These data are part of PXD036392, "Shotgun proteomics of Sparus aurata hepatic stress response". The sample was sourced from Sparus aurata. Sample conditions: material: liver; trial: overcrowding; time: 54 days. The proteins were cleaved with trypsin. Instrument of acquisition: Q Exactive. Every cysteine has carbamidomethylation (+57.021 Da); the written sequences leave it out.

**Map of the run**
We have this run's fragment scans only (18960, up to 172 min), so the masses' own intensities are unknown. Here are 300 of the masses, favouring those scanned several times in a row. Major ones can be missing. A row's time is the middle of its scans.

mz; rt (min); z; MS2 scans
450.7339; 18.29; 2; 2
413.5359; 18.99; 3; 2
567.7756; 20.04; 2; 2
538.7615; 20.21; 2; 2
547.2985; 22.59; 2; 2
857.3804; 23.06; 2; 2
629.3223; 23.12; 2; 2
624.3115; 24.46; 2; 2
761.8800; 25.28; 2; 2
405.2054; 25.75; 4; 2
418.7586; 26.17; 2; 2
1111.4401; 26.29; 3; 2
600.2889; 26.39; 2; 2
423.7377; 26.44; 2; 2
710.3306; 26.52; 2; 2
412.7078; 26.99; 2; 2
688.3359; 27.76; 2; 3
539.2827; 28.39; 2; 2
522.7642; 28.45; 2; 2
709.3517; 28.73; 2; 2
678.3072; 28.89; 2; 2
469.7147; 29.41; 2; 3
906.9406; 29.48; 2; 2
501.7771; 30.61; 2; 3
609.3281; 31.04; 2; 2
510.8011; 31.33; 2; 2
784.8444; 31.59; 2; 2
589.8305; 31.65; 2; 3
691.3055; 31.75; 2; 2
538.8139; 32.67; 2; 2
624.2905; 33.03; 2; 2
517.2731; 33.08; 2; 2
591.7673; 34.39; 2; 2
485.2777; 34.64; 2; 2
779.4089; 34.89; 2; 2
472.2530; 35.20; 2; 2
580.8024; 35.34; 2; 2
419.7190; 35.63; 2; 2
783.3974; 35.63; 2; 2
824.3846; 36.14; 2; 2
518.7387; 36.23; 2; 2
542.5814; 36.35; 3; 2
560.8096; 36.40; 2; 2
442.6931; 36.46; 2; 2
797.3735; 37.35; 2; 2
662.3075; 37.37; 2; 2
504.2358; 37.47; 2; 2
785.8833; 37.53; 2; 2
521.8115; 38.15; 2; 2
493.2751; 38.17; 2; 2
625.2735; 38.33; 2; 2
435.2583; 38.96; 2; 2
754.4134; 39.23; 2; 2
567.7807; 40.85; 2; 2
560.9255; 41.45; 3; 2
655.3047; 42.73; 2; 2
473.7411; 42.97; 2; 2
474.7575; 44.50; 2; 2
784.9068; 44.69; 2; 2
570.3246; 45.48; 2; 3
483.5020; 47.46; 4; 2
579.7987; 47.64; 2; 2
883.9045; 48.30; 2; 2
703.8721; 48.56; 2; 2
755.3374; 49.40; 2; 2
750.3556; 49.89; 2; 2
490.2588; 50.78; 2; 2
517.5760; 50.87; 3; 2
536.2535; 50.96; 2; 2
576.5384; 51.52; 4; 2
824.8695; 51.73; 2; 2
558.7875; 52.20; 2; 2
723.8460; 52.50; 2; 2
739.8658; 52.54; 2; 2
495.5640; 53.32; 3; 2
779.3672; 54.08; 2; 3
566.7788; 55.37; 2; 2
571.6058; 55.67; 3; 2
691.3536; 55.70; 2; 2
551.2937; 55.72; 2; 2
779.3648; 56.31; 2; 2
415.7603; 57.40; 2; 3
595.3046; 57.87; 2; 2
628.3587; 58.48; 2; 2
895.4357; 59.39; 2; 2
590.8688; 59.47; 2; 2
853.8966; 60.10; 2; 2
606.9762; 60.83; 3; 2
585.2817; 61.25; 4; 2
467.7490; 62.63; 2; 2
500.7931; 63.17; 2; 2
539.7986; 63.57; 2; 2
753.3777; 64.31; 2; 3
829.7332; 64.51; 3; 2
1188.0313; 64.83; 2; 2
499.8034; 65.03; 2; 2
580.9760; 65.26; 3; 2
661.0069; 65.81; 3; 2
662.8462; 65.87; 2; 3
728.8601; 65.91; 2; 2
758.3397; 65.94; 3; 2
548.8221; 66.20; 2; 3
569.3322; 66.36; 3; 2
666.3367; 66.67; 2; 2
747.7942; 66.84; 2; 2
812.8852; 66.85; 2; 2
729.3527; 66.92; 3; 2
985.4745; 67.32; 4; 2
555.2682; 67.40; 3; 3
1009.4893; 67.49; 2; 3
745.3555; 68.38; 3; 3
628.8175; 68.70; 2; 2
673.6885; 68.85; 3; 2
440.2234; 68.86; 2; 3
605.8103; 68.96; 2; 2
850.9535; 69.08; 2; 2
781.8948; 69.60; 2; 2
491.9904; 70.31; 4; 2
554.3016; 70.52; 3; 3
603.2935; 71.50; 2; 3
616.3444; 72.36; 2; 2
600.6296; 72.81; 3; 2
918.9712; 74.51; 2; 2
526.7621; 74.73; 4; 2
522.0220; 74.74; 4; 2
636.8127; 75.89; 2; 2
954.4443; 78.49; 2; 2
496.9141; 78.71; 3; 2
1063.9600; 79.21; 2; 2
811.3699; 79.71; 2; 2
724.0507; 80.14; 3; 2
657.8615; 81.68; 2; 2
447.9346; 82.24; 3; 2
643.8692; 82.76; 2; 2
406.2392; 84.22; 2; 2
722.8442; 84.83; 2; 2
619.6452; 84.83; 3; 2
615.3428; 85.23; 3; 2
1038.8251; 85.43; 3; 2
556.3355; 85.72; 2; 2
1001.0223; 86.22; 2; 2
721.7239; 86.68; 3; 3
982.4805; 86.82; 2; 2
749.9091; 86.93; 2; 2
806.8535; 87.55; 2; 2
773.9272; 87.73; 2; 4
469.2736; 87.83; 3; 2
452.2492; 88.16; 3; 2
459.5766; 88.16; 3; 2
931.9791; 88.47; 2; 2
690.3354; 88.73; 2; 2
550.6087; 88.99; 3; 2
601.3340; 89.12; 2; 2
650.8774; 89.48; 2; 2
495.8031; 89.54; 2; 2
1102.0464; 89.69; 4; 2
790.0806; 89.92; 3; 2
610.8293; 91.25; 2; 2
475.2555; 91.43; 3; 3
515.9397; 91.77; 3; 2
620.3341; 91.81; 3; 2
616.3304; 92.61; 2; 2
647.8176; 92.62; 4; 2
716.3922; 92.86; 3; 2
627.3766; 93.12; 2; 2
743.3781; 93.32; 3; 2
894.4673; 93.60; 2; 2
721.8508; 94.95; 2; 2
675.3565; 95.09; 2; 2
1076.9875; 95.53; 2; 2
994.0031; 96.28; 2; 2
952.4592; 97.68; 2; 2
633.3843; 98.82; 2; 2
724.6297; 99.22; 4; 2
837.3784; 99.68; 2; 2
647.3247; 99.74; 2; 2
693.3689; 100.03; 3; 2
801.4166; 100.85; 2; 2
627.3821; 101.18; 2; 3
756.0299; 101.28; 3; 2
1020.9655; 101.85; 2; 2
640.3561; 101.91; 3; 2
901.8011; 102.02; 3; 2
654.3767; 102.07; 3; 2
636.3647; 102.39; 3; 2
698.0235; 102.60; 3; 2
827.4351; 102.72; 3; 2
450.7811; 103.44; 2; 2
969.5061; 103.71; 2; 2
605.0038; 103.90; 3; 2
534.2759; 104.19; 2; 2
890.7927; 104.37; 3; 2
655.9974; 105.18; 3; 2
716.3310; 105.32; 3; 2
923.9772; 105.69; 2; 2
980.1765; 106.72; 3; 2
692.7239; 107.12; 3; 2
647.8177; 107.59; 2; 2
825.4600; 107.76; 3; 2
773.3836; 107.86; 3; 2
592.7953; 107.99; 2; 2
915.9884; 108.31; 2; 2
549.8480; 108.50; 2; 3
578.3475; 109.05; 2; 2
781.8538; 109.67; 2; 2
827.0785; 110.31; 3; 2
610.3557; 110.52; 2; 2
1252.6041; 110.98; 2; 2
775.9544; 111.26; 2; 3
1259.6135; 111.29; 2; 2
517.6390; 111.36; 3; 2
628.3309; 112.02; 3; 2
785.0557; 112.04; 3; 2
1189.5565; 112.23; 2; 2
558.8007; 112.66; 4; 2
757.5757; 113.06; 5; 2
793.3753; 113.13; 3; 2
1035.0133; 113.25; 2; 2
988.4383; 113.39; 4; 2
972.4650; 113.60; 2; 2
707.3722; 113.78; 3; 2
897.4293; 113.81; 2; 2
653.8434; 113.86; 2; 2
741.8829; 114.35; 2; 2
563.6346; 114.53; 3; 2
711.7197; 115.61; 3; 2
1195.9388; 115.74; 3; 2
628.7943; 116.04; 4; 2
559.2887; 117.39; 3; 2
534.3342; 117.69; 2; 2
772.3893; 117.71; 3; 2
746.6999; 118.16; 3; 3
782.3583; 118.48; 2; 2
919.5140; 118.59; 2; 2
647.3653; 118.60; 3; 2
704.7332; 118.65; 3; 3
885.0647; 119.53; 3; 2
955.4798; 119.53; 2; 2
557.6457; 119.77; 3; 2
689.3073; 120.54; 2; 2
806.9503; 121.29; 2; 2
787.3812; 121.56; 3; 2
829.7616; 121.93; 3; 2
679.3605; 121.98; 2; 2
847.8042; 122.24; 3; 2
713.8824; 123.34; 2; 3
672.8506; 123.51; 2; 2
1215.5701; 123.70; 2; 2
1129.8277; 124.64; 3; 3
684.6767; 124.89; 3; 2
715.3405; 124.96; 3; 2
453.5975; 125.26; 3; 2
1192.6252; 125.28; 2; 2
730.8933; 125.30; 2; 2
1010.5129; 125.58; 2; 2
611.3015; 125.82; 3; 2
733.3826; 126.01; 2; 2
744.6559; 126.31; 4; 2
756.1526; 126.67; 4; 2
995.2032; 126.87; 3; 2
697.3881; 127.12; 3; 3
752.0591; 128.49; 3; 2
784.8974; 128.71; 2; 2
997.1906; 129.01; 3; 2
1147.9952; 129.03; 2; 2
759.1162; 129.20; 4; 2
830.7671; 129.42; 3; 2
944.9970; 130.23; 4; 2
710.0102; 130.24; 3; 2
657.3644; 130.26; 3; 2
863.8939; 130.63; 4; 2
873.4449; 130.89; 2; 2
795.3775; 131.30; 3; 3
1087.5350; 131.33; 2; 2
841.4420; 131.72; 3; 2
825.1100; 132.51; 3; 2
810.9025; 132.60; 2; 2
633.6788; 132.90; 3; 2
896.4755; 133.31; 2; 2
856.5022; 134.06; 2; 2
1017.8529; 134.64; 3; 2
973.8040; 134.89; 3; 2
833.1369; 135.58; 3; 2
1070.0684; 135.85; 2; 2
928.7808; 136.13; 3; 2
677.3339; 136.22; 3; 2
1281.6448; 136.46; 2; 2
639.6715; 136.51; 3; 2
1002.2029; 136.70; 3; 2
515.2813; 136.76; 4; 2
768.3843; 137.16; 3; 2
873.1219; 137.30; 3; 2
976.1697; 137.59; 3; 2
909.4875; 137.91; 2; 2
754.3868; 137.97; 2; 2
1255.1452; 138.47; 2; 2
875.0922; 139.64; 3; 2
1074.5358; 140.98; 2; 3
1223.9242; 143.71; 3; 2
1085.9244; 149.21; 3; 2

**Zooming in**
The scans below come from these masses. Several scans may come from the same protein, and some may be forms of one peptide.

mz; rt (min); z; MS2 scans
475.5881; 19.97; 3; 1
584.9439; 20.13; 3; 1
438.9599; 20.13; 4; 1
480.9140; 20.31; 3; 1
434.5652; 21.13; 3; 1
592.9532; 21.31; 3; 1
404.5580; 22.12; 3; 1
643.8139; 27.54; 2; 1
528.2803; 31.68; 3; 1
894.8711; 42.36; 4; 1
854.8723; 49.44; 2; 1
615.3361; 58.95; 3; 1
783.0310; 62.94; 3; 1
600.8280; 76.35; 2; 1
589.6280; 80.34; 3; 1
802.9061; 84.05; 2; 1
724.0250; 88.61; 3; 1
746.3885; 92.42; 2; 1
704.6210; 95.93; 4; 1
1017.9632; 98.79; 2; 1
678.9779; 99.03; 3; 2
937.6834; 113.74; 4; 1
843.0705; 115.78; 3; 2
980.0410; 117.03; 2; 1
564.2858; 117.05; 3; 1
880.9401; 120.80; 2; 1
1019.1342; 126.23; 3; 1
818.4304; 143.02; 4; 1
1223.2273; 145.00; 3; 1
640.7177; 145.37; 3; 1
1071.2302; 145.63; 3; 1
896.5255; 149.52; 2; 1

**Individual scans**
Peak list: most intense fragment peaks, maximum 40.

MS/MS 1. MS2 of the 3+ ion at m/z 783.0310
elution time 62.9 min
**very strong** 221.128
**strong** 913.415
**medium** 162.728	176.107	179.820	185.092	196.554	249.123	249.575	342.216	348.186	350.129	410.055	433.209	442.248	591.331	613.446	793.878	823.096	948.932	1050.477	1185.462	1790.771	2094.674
Interpreted peaks:
- y3 +SNK, 348.186
- y10, 1185.462
- y16(2+), 913.415
- y17(2+) +A, 948.932
- b2 +TF, 249.123
- b4-H2O, 433.209
- a2, 221.128
Proposed peptide: TFTTAPTTVNKEDEGFMESNK - probable
Protein: Hephaestin (CP, A0A671YT73)

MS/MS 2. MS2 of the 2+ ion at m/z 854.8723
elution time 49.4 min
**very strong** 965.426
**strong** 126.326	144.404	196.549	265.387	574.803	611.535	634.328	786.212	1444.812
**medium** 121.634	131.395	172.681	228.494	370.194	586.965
Interpreted peaks:
- y5, 634.328
- y8 +GNC, 965.426
Proposed peptide: AGNDGESIGNCPFSQR - uncertain
Protein: Chloride intracellular channel protein (CLIC5, A0A671UMQ0), if the peptide is right

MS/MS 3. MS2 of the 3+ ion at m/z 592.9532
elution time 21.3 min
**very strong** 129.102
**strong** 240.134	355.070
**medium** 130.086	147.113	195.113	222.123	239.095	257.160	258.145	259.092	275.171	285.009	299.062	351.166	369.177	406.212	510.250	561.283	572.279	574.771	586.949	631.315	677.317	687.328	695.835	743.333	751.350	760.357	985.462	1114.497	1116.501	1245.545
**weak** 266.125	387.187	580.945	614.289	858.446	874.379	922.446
Interpreted peaks:
- y1 +K, 147.113
- y2 +Q, 275.171
- y3 +M, 406.212
- y8(2+), 510.250
- y9(2+) +E, 574.771
- y10(2+) +L, 631.315
- y11(2+) +E, 695.835
- y12(2+) +E, 760.357
- b2 +EK, 258.145
- b3 +E, 387.187
- y1-H2O, 129.102
- y1-NH3, 130.086
- y2-H2O, 257.160
- y11-NH3(2+), 687.328
- y12-H2O(2+), 751.350
- b2-H2O, 240.134
- b3-H2O, 369.177
- b11-H2O(2+), 677.317
- b12-NH3(2+), 743.333
- precursor-H2O(3+), 586.949
- internal EE, 259.092
Proposed peptide: EKEELEQREAEMQK - secure
Protein: Eukaryotic translation initiation factor 3 subunit A (EIF3A, A0A671XTV4)

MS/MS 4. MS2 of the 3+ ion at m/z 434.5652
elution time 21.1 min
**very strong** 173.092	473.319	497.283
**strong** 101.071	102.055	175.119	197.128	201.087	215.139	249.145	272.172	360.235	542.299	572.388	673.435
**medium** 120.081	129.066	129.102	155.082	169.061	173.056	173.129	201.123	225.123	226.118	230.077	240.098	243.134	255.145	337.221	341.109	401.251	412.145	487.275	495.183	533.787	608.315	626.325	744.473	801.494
Interpreted peaks:
- y1 +R, 175.119
- y3 +GK, 360.235
- y4 +L, 473.319
- y5 +V, 572.388
- y6 +T, 673.435
- y6(2+), 337.221
- y7 +A, 744.473
- y8 +G, 801.494
- y8(2+), 401.251
- y10(2+) +GD, 487.275
- b2 +AE, 201.087
- y11-H2O(2+), 542.299
- a2, 173.092
- internal GA, 129.066
- internal GD, 173.056
- internal TV-CO, 173.129
- internal TV, 201.123
- internal GDG, 230.077
- immonium Q, 101.071
- immonium E, 102.055
Proposed peptide: AEQGDGATVLGKR - secure
Protein: Dimethylglycine dehydrogenase, mitochondrial (DMGDH, A0A671VKX2)

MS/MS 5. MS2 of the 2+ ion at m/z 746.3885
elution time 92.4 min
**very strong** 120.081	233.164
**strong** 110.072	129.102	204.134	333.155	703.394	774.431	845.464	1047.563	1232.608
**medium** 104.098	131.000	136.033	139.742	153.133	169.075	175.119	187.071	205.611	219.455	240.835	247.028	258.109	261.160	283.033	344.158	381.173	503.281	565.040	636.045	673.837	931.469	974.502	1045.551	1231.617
Interpreted peaks:
- y2 +GK, 204.134
- y5 +EAV, 503.281
- y7 +SI, 703.394
- y8 +A, 774.431
- y9 +A, 845.464
- y10 +E, 974.502
- y11 +A, 1045.551
- y13 +GE, 1231.617
- b2 +FI, 261.160
- y1-H2O, 129.102
- a2, 233.164
- internal GE, 187.071
- internal GEA, 258.109
- immonium F, 120.081
Proposed peptide: FIGEAEAASIEAVGK - secure
Protein: Flotillin (FLOT2, A0A671YIX3)

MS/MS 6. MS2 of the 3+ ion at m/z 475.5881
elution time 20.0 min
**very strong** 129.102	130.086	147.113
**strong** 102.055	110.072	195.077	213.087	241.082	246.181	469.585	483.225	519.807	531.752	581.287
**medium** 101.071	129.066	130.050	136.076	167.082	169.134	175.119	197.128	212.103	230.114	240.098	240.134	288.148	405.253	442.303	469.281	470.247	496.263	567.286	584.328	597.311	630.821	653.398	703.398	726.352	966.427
Interpreted peaks:
- y1 +K, 147.113
- y2 +V, 246.181
- y4 +PV, 442.303
- y6 +PN, 653.398
- y7(2+) +R, 405.253
- y8(2+) +Q, 469.281
- y9(2+) +T, 519.807
- y10(2+) +E, 584.328
- y1-H2O, 129.102
- y1-NH3, 130.086
- b2-H2O, 240.098
- b2-NH3, 241.082
- b8-NH3, 966.427
- b8-H2O(2+), 483.225
- b9-H2O(2+), 531.752
- b10-H2O(2+), 581.287
- b11-H2O(2+), 630.821
- a1, 101.071
- a2, 230.114
- precursor-H2O(3+), 469.585
- internal PV-CO, 169.134
- internal PV, 197.128
- internal PN, 212.103
- internal QRPN, 496.263
- immonium E, 102.055
Proposed peptide: QEETQRPNPVVK - secure
Protein: EH-domain containing 3 (EHD3, A0A671X5F6)

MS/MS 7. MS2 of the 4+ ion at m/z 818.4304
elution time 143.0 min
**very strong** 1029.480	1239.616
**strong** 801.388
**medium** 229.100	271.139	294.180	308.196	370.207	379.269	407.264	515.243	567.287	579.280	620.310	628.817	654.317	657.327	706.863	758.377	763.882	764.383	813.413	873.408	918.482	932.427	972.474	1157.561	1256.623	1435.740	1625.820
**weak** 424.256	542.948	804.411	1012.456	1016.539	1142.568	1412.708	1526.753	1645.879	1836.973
Interpreted peaks:
- y5, 567.287
- y6 +S, 654.317
- y7 +F, 801.388
- y8 +M, 932.427
- y9(2+) +P, 515.243
- y10 +L, 1142.568
- y11 +P, 1239.616
- y11(2+), 620.310
- y13 +PV, 1435.740
- y15 +PI, 1645.879
- b6, 758.377
- b7 +D, 873.408
- b8 +V, 972.474
- b10 +GQ, 1157.561
- b10(2+), 579.280
- b11 +V, 1256.623
- b11(2+), 628.817
- b12(2+) +G, 657.327
- b13 +V, 1412.708
- b13(2+), 706.863
- b14 +N, 1526.753
- b14(2+), 763.882
- b15 +V, 1625.820
- b15(2+), 813.413
- b17(2+) +PI, 918.482
- b19(2+) +PV, 1016.539
- b15-H2O(2+), 804.411
- internal PM, 229.100
- internal GVN, 271.139
- internal PVP, 294.180
- internal PIP, 308.196
- internal VGVN, 370.207
- internal VPIP, 407.264
- internal NVPI, 424.256
- b14(2+) iso1, 764.383
Proposed peptide: KYTHEVDVGQVGVNVPIPVPLPMFSFTGSR - secure
Protein: Methylmalonate-semialdehyde/malonate-semialdehyde dehydrogenase [acylating], mitochondrial (ALDH6A1, A0A671UE45)

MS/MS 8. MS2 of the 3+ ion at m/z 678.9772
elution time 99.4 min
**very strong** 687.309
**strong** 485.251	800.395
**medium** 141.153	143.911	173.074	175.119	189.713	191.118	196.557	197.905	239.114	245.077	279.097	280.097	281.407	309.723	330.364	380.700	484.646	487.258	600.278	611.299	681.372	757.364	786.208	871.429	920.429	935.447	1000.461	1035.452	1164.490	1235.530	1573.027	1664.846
Interpreted peaks:
- y1 +R, 175.119
- y3 +YF, 485.251
- y4 +D, 600.278
- y5 +S, 687.309
- y6 +I, 800.395
- y7 +A, 871.429
- y8 +E, 1000.461
- b7, 757.364
- b8 +Y, 920.429
- b9 +D, 1035.452
- b10 +E, 1164.490
- b11 +A, 1235.530
- b6-H2O, 611.299
- a2, 191.118
- internal TH, 239.114
- internal DE, 245.077
- internal YD, 279.097
Proposed peptide: AFTHTAQYDEAISDYFR - secure
Protein: Bifunctional purine biosynthesis protein ATIC (ATIC, A0A671WYC6)

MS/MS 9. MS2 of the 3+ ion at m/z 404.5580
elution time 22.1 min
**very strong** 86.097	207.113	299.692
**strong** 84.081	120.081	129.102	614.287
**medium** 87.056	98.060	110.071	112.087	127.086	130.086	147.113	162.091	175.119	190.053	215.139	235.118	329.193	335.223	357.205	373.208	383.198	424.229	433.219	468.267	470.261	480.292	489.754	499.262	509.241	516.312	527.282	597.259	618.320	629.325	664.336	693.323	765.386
Interpreted peaks:
- y1 +R, 175.119
- y3 +GP, 329.193
- y5(2+) +LR, 299.692
- y6(2+) +D, 357.205
- b4, 499.262
- b5 +D, 614.287
- y4-NH3, 468.267
- b5-NH3, 597.259
- immonium L/I, 86.097
- immonium N, 87.056
- immonium R-NH3, 112.087
Proposed peptide: RNLDDLRGPR - probable
Protein: Eukaryotic translation initiation factor 3 subunit A (EIF3A, A0A671XTV4)

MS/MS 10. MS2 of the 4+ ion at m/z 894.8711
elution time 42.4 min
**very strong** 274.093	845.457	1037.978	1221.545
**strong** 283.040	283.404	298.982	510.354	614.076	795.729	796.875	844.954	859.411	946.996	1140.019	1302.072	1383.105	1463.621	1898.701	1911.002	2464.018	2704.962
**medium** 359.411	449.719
Interpreted peaks: none
Proposed peptide: no reliable match

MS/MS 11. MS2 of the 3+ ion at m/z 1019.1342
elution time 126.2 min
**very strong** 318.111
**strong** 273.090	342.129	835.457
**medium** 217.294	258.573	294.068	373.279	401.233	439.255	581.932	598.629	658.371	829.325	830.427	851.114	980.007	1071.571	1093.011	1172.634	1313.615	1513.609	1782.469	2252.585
Interpreted peaks:
- y3 +LLK, 373.279
- y7, 835.457
- y9 +HV, 1071.571
- y10 +T, 1172.634
- y19(2+), 1093.011
- b3 +GEM, 318.111
- internal PED, 342.129
- internal PDLL, 439.255
Proposed peptide: GEMLPEDVGTDDCLTSYTHVYSPDLLK - uncertain
Protein: Peroxisomal 2,4-dienoyl-CoA reductase [(3E)-enoyl-CoA-producing] (DECR2, A0A671WMU6), if the peptide is right

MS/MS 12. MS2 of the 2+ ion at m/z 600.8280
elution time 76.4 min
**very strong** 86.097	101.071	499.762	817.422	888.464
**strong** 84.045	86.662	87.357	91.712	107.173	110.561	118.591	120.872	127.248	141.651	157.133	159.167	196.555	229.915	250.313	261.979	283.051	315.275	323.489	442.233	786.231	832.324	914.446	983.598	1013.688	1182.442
Interpreted peaks:
- y7, 817.422
- y8 +A, 888.464
- y9-H2O(2+), 499.762
- a2, 157.133
- immonium Q-NH3, 84.045
- immonium L/I, 86.097
- immonium Q, 101.071
Proposed peptide: ALQASALNAWR - uncertain
Protein: Fructose-bisphosphate aldolase (ALDOC, A0A671WRF5), if the peptide is right

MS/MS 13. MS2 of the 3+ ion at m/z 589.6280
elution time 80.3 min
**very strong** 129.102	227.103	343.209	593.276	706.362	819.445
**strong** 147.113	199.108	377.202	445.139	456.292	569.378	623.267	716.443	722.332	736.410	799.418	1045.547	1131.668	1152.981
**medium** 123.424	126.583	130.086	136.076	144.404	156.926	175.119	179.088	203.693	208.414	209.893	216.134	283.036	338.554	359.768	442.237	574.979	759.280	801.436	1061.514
Interpreted peaks:
- y1 +K, 147.113
- y3 +TE, 377.202
- y5 +SE, 593.276
- y6 +L, 706.362
- y7 +L, 819.445
- y9 +PE, 1045.547
- b2 +SK, 216.134
- b5 +YDE, 623.267
- b6 +V, 722.332
- b9 +PEL, 1061.514
- y1-H2O, 129.102
- y1-NH3, 130.086
- y7-H2O, 801.436
- b2-NH3, 199.108
- internal PE, 227.103
- immonium Y, 136.076
Proposed peptide: SKYDEVPELLSETEK - secure
Protein: Bifunctional purine biosynthesis protein ATIC (ATIC, A0A671WYC6)

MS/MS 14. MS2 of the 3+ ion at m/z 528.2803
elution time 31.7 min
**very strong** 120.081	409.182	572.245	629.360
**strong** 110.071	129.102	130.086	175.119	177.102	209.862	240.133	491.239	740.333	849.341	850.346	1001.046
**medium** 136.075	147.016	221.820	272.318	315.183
Interpreted peaks:
- y5, 629.360
- y5(2+), 315.183
- b3 +[+42.0106]-THQ, 409.182
- b4 +Y, 572.245
- b6 +PA, 740.333
- y1-H2O, 129.102
- y1-NH3, 130.086
- immonium H, 110.071
- immonium Y, 136.075
Proposed peptide: [+42.0106]-THQYPALTPEQKK - favoured
Protein: Fructose-bisphosphate aldolase (ALDOC, A0A671WRF5), if the peptide is right

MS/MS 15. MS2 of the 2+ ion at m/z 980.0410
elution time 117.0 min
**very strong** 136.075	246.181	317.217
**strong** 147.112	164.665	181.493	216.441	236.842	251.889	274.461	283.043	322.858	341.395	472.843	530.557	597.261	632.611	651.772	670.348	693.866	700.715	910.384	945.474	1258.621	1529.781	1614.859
Interpreted peaks:
- y1 +K, 147.112
- y2 +V, 246.181
- y3 +A, 317.217
- b12, 1258.621
- b15 +VAT, 1529.781
- b13-H2O(2+), 670.348
Proposed peptide: GSLSEEAVRDLTVATIAVK - probable
Protein: Bifunctional purine biosynthesis protein ATIC (ATIC, A0A671WYC6)

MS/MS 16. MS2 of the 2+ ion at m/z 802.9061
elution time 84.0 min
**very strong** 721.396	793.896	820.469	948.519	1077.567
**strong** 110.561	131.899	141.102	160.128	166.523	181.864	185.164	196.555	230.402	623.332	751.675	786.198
Interpreted peaks:
- y6, 721.396
- y7 +V, 820.469
- y8 +Q, 948.519
- y9 +E, 1077.567
- precursor-H2O(2+), 793.896
Proposed peptide: QSGPSAEQVVATFQR - probable
Protein: Prefoldin subunit 2 (PFDN2, A0A671VI89)

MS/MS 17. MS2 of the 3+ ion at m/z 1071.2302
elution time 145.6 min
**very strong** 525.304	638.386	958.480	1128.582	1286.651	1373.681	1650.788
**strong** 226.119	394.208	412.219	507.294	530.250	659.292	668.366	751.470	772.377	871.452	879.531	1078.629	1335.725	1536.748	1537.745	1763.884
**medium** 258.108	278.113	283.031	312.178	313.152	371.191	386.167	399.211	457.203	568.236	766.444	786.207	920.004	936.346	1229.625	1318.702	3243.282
Interpreted peaks:
- y2 +HR, 312.178
- y3 +S, 399.211
- y4 +M, 530.250
- y5 +E, 659.292
- y6 +L, 772.377
- y7 +V, 871.452
- y8 +S, 958.480
- y10 +GI, 1128.582
- y11 +T, 1229.625
- y12 +G, 1286.651
- y13 +S, 1373.681
- y14 +Y, 1536.748
- y15 +N, 1650.788
- y16 +L, 1763.884
- b5, 525.304
- b6 +L, 638.386
- b7 +L, 751.470
- b8 +Q, 879.531
- b10 +AQ, 1078.629
- b12 +QE, 1335.725
- b5-H2O, 507.294
- b12-NH3, 1318.702
- internal PQ, 226.119
- internal QE, 258.108
- internal NY, 278.113
- internal PQS, 313.152
- internal QEL, 371.191
- internal QQE, 386.167
- internal PQSV, 412.219
- internal AQQE, 457.203
- y14 iso1, 1537.745
Proposed peptide: IPQSVLLQAQQELLNYSGTGISVLEMSHR - secure
Protein: Phosphoserine aminotransferase (PSAT1, A0A671XPG8)

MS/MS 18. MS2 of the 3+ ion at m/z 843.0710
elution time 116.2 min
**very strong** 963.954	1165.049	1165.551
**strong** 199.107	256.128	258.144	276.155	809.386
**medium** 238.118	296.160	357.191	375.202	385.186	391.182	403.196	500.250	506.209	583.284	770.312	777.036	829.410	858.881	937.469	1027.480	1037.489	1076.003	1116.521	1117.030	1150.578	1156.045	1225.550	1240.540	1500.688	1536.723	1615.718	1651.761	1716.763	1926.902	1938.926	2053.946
Interpreted peaks:
- y2 +EK, 276.155
- y3 +D, 391.182
- y4 +D, 506.209
- y6 +TY, 770.312
- y10, 1240.540
- y12 +FI, 1500.688
- y13 +D, 1615.718
- y14 +T, 1716.763
- y14(2+), 858.881
- y16 +PL, 1926.902
- y16(2+), 963.954
- y17(2+) +F, 1037.489
- y19(2+) +GT, 1116.521
- y20(2+) +P, 1165.049
- y20(3+), 777.036
- y21(3+) +P, 809.386
- b2 +TP, 199.107
- b3 +P, 296.160
- y2-H2O, 258.144
- y20-H2O(2+), 1156.045
- b6-H2O, 583.284
- internal PGT-H2O, 238.118
- internal PGT, 256.128
- internal PGTF, 403.196
- internal PPGTF, 500.250
- y19(2+) iso1, 1117.030
- y20(2+) iso1, 1165.551
Proposed peptide: TPPGTFPLTDFIGREQTYDDEK - secure
Protein: Phytanoyl-CoA dioxygenase domain-containing protein 1 (PHYHD1, A0A671W6A2)

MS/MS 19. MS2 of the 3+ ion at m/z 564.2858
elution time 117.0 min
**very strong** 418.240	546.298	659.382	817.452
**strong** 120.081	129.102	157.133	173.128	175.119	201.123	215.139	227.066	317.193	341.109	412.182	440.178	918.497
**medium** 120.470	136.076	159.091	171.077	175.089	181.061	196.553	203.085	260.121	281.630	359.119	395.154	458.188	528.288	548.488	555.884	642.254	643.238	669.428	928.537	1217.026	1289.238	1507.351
Interpreted peaks:
- y1 +R, 175.119
- y3 +AA, 317.193
- y4 +T, 418.240
- y5 +Q, 546.298
- y6 +L, 659.382
- y8 +SA, 817.452
- y9 +T, 918.497
- b3 +EDN, 359.119
- b4 +V, 458.188
- y5-H2O, 528.288
- b2-H2O, 227.066
- b3-H2O, 341.109
- b4-H2O, 440.178
- b6-H2O, 642.254
- b6-NH3, 643.238
- internal MA-CO, 175.089
- internal MA, 203.085
- internal IT, 215.139
Proposed peptide: EDNVMAITSALQTAAR - secure
Protein: Dolichyl-diphosphooligosaccharide--protein glycosyltransferase subunit 2 (RPN2, A0A671Z421)

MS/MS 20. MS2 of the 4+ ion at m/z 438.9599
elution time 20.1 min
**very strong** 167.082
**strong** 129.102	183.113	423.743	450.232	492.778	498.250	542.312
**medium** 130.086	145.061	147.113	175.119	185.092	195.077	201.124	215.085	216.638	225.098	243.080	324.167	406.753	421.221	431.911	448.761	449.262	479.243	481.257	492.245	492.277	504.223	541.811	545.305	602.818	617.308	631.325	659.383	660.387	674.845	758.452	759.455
Interpreted peaks:
- y1 +R, 175.119
- y3(2+) +TR, 216.638
- y7(2+), 423.743
- y8(2+) +D, 481.257
- y9(2+) +K, 545.305
- y10(2+) +D, 602.818
- y11(2+) +G, 631.325
- y11(3+), 421.221
- y12(2+) +S, 674.845
- y12(3+), 450.232
- y13(3+) +S, 479.243
- y14(3+) +G, 498.250
- b2-H2O, 243.080
Proposed peptide: EMGSSGDKDTALETRR - secure
Protein: Bifunctional purine biosynthesis protein ATIC (ATIC, A0A671WYC6)

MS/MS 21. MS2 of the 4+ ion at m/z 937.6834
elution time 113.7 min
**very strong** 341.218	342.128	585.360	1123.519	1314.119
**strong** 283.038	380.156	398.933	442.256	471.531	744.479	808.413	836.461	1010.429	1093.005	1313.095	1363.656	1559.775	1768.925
Interpreted peaks:
- y5, 585.360
- y19(2+), 1093.005
- y23(2+), 1313.095
- b3 +[+42.0106]-AEH, 380.156
- b9, 1010.429
- b10 +L, 1123.519
- internal PED, 342.128
Proposed peptide: [+42.0106]-AEHQGKGEMLPEDVGTDDCLTSYTHVYSPDLLK - uncertain
Protein: Peroxisomal 2,4-dienoyl-CoA reductase [(3E)-enoyl-CoA-producing] (DECR2, A0A671WMU6), if the peptide is right

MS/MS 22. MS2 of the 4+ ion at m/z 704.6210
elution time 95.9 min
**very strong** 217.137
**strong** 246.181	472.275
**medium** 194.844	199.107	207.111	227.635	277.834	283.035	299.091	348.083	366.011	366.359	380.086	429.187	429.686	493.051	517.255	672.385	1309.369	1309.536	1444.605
Interpreted peaks:
- y2 +VK, 246.181
- y4 +PE, 472.275
- y6 +TV, 672.385
- y4-H2O(2+), 227.635
- a2, 217.137
- internal PT, 199.107
- internal HQY, 429.187
Proposed peptide: MIGFDHPTIPVHHQYVVTATVPEVK - uncertain
Protein: Dimethylglycine dehydrogenase, mitochondrial (DMGDH, A0A671VKX2), if the peptide is right

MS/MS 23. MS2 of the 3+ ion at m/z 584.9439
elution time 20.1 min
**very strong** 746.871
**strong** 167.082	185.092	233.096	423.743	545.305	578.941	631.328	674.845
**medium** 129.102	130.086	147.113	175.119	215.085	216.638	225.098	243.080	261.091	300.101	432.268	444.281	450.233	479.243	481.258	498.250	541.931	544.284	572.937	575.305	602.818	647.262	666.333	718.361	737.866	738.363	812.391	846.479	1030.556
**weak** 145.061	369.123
The same neutral mass as scan 20, at another charge and at about the same time. The peaks in common include that scan's y7(2+), y8(2+), y9(2+), y10(2+), y11(2+), y12(2+), y13(3+) and y14(3+).
Interpreted peaks:
- y1 +R, 175.119
- y3 +TR, 432.268
- y3(2+), 216.638
- y7, 846.479
- y7(2+), 423.743
- y8(2+) +D, 481.258
- y9(2+) +K, 545.305
- y10(2+) +D, 602.818
- y11(2+) +G, 631.328
- y12(2+) +S, 674.845
- y13(2+) +S, 718.361
- y13(3+), 479.243
- y14(2+) +G, 746.871
- y14(3+), 498.250
- y15(2+) +M, 812.391
- y15(3+), 541.931
- b2 +EM, 261.091
- y4-NH3, 544.284
- y12-NH3(2+), 666.333
- y14-H2O(2+), 737.866
- y14-NH3(2+), 738.363
- b2-H2O, 243.080
- b3-H2O, 300.101
- a2, 233.096
- precursor-H2O(3+), 578.941
- internal GS, 145.061
Proposed peptide: EMGSSGDKDTALETRR - secure
Protein: Bifunctional purine biosynthesis protein ATIC (ATIC, A0A671WYC6)

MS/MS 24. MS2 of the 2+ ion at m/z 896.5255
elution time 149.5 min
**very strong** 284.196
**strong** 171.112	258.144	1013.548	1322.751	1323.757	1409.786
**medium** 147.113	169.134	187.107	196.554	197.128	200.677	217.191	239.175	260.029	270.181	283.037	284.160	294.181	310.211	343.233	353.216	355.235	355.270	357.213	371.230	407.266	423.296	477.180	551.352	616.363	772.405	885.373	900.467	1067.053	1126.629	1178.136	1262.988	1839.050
Interpreted peaks:
- y1 +K, 147.113
- y2 +F, 294.181
- y3 +I, 407.266
- y6 +SMF, 772.405
- y7 +Q, 900.467
- y8 +L, 1013.548
- y9 +I, 1126.629
- y11 +PV, 1322.751
- y12 +S, 1409.786
- b2 +LG, 171.112
- b3 +L, 284.196
- internal PV-CO, 169.134
- internal VS, 187.107
- internal PV, 197.128
- internal GLV, 270.181
- internal VSP, 284.160
- internal PVI, 310.211
- internal ILQ, 355.235
- internal GLVS, 357.213
- internal PVIL, 423.296
- internal PVILQ, 551.352
- y11 iso1, 1323.757
Proposed peptide: LGLVSPVILQSMFIFK - secure
Protein: Phytanoyl-CoA dioxygenase domain-containing protein 1 (PHYHD1, A0A671W6A2)

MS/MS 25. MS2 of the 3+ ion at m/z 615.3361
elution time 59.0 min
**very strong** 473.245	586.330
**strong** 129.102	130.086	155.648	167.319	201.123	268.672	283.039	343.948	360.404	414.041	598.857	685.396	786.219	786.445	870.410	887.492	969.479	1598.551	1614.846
Interpreted peaks:
- y4, 473.245
- y5 +L, 586.330
- y6 +V, 685.396
- y7 +T, 786.445
- y8 +T, 887.492
Proposed peptide: KVDQAGSASITTVLSNPR - probable
Protein: N-acyl-aromatic-L-amino acid amidohydrolase (LOC115583304, A0A671TVW0)

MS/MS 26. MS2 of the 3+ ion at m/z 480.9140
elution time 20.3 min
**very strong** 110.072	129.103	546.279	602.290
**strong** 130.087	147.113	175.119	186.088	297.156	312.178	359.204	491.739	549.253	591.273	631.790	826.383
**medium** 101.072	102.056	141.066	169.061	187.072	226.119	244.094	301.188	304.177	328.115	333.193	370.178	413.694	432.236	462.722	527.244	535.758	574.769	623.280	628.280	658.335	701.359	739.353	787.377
Interpreted peaks:
- y1 +K, 147.113
- b5, 658.335
- b6 +E, 787.377
- b7(2+) +H, 462.722
- b8(2+) +E, 527.244
- b9(2+) +Q, 591.273
- y1-H2O, 129.103
- y1-NH3, 130.087
- a1, 102.056
- immonium Q, 101.072
- immonium H, 110.072
Proposed peptide: ERIMQEHEQIK - secure
Protein: Eukaryotic translation initiation factor 3 subunit A (EIF3A, A0A671XTV4)

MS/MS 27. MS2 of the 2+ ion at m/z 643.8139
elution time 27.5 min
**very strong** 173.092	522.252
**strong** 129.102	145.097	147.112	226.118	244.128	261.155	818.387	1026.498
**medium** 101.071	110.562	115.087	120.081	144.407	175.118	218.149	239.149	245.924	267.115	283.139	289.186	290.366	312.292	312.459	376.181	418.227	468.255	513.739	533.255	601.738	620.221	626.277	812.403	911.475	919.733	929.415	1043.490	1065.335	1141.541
Interpreted peaks:
- y1 +K, 147.112
- y2 +A, 218.149
- y3 +A, 289.186
- y4 +E, 418.227
- y5 +D, 533.255
- y8 +GLD, 818.387
- y10 +PQ, 1043.490
- y10(2+), 522.252
- b2 +TA, 173.092
- b3 +A, 244.128
- y1-H2O, 129.102
- y9-NH3, 929.415
- y10-NH3(2+), 513.739
- b3-H2O, 226.118
- a2, 145.097
- internal PQG, 283.139
- internal PQGLDD, 626.277
- immonium Q, 101.071
Proposed peptide: TAAPQGLDDEAAK - secure
Protein: Retinol dehydrogenase 12-like (LOC115587217, A0A671XJT4)
Another precursor seems to contribute: VRPDLCAVDNK (2+, m/z 643.83): y2 261.155, y3 376.181, b4 468.255, b7 812.403, b8 911.475, b9 1026.498

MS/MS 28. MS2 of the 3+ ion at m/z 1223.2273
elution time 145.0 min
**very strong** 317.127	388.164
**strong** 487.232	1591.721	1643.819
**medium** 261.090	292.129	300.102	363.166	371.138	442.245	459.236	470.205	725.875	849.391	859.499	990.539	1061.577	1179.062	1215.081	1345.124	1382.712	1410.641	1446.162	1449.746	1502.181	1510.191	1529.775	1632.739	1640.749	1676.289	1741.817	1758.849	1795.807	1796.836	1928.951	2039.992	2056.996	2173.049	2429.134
Interpreted peaks:
- y7, 859.499
- y8 +M, 990.539
- y9 +A, 1061.577
- y12 +GTY, 1382.712
- y13 +F, 1529.775
- y14 +N, 1643.819
- y15 +D, 1758.849
- y17 +GI, 1928.951
- y18 +Q, 2056.996
- y21(2+) +GQD, 1179.062
- y29(2+), 1640.749
- b3 +NMA, 317.127
- b4 +A, 388.164
- b5 +V, 487.232
- b8 +YQA, 849.391
- y15-NH3, 1741.817
- y18-NH3, 2039.992
- b3-NH3, 300.102
- b4-NH3, 371.138
- b5-NH3, 470.205
- a5, 459.236
- internal ME, 261.090
- internal YQ, 292.129
- internal YQA, 363.166
Proposed peptide: NMAAVYQAMMEAGQDQGIDNFGTYAMNSLRLEK - probable
Protein: Dimethylglycine dehydrogenase, mitochondrial (DMGDH, A0A671VKX2)

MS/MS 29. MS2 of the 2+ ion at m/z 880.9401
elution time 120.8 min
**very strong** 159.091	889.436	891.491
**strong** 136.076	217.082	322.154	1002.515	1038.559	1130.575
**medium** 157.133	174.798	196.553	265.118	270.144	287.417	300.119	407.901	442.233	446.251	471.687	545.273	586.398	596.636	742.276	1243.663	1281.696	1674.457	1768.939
Interpreted peaks:
- y8, 891.491
- y8(2+), 446.251
- y9 +F, 1038.559
- b2 +TD, 217.082
- b3-H2O, 300.119
- internal PAT, 270.144
- internal PATFQ, 545.273
- immonium Y, 136.076
Proposed peptide: TDTYELFPATFQTVK - uncertain
Protein: Hephaestin (CP, A0A671YT73), if the peptide is right

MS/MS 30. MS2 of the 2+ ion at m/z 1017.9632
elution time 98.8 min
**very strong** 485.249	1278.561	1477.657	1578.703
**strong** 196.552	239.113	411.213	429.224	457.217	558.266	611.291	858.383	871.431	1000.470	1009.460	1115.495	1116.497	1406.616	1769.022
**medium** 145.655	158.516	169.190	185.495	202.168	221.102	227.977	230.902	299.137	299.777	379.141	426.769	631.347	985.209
Same neutral mass as scan 8, in a different charge state. The peaks in common include scan 8's y3, y7 and y8.
Interpreted peaks:
- y3 +YFR, 485.249
- y7, 871.431
- y8 +E, 1000.470
- y9 +D, 1115.495
- y10 +Y, 1278.561
- y11 +Q, 1406.616
- y12 +A, 1477.657
- y13 +T, 1578.703
- y14(2+) +H, 858.383
- b4, 457.217
- b5 +T, 558.266
- b6-H2O, 611.291
- a4, 429.224
- internal TH-H2O, 221.102
- internal TH, 239.113
- y9 iso1, 1116.497
Proposed peptide: AFTHTAQYDEAISDYFR - secure
Protein: Bifunctional purine biosynthesis protein ATIC (ATIC, A0A671WYC6)

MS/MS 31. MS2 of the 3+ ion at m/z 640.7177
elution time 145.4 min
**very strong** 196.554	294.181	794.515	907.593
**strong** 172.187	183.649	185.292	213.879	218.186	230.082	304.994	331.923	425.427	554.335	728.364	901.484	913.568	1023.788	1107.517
Interpreted peaks:
- y2 +FK, 294.181
- y4 +FI, 554.335
- b8, 794.515
- b9 +I, 907.593
Proposed peptide: KLGLVSPVILQSMFIFK - probable
Protein: Phytanoyl-CoA dioxygenase domain-containing protein 1 (PHYHD1, A0A671W6A2)

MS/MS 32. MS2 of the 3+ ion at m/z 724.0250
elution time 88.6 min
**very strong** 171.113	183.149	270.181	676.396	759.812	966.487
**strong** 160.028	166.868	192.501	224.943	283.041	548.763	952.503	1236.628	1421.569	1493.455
Interpreted peaks:
- y11, 1421.569
- y12(2+) +P, 759.812
- b2 +GL, 171.113
- b3 +V, 270.181
Proposed peptide: GLVILGVPCNQFGHQENCK - uncertain
Protein: Glutathione peroxidase 1-like (GPX1, A0ACD6B6X8), if the peptide is right

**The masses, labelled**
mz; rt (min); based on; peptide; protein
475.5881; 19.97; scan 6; QEETQRPNPVVK; EHD3
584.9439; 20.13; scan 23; EMGSSGDKDTALETRR; ATIC
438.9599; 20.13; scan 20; EMGSSGDKDTALETRR; ATIC
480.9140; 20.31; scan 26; ERIMQEHEQIK; EIF3A
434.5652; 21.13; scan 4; AEQGDGATVLGKR; DMGDH
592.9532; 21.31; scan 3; EKEELEQREAEMQK; EIF3A
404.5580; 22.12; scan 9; RNLDDLRGPR; EIF3A
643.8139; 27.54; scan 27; TAAPQGLDDEAAK; Retinol dehydrogenase 12-like (A0A671XJT4)
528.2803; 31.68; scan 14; [+42.0106]-THQYPALTPEQKK (uncertain); ALDOC, if the peptide is right
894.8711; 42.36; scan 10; unlabelled; -
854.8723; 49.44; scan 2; AGNDGESIGNCPFSQR (uncertain); CLIC5, if the peptide is right
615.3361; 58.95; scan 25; KVDQAGSASITTVLSNPR; N-acyl-aromatic-L-amino acid amidohydrolase (A0A671TVW0)
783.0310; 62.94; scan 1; TFTTAPTTVNKEDEGFMESNK; Hephaestin (A0A671YT73)
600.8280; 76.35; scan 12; ALQASALNAWR (uncertain); ALDOC, if the peptide is right
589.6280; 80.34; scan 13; SKYDEVPELLSETEK; ATIC
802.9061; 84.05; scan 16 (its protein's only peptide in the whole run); QSGPSAEQVVATFQR; PFDN2 (rests on one peptide)
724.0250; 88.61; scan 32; GLVILGVPCNQFGHQENCK (uncertain); GPX1, if the peptide is right
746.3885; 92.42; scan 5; FIGEAEAASIEAVGK; FLOT2
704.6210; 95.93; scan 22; MIGFDHPTIPVHHQYVVTATVPEVK (uncertain); DMGDH, if the peptide is right
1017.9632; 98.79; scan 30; AFTHTAQYDEAISDYFR; ATIC
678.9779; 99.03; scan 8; AFTHTAQYDEAISDYFR; ATIC
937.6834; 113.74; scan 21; [+42.0106]-AEHQGKGEMLPEDVGTDDCLTSYTHVYSPDLLK (uncertain); DECR2, if the peptide is right
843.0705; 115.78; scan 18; TPPGTFPLTDFIGREQTYDDEK; PHYHD1
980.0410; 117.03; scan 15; GSLSEEAVRDLTVATIAVK; ATIC
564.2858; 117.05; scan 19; EDNVMAITSALQTAAR; RPN2
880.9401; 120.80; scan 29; TDTYELFPATFQTVK (uncertain); Hephaestin (A0A671YT73), if the peptide is right
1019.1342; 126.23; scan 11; GEMLPEDVGTDDCLTSYTHVYSPDLLK (uncertain); DECR2, if the peptide is right
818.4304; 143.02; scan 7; KYTHEVDVGQVGVNVPIPVPLPMFSFTGSR; ALDH6A1
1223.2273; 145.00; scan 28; NMAAVYQAMMEAGQDQGIDNFGTYAMNSLRLEK; DMGDH
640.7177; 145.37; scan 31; KLGLVSPVILQSMFIFK; PHYHD1
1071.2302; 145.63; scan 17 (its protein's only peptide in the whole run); IPQSVLLQAQQELLNYSGTGISVLEMSHR; PSAT1 (rests on one peptide)
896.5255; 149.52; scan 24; LGLVSPVILQSMFIFK; PHYHD1

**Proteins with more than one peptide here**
- Scans 3, 9 and 26: 3 peptides of Eukaryotic translation initiation factor 3 subunit A (EIF3A, A0A671XTV4). These scans cover residues 590-603, 622-632 and 1014-1023 of its 1231 residues.
- Scans 4 and 28: 2 peptides of Dimethylglycine dehydrogenase, mitochondrial (DMGDH, A0A671VKX2). These scans cover residues 38-50 and 695-727 of its 870 residues. Scan 22 may belong here too.
- Scans 8, 13, 15, 20, 23 and 30: 4 peptides of Bifunctional purine biosynthesis protein ATIC (ATIC, A0A671WYC6). These scans cover residues 157-172, 178-194, 407-425 and 509-523 of its 591 residues.
- Scans 18, 24 and 31: 3 peptides of Phytanoyl-CoA dioxygenase domain-containing protein 1 (PHYHD1, A0A671W6A2). These scans cover residues 131-147 and 207-228 of its 294 residues.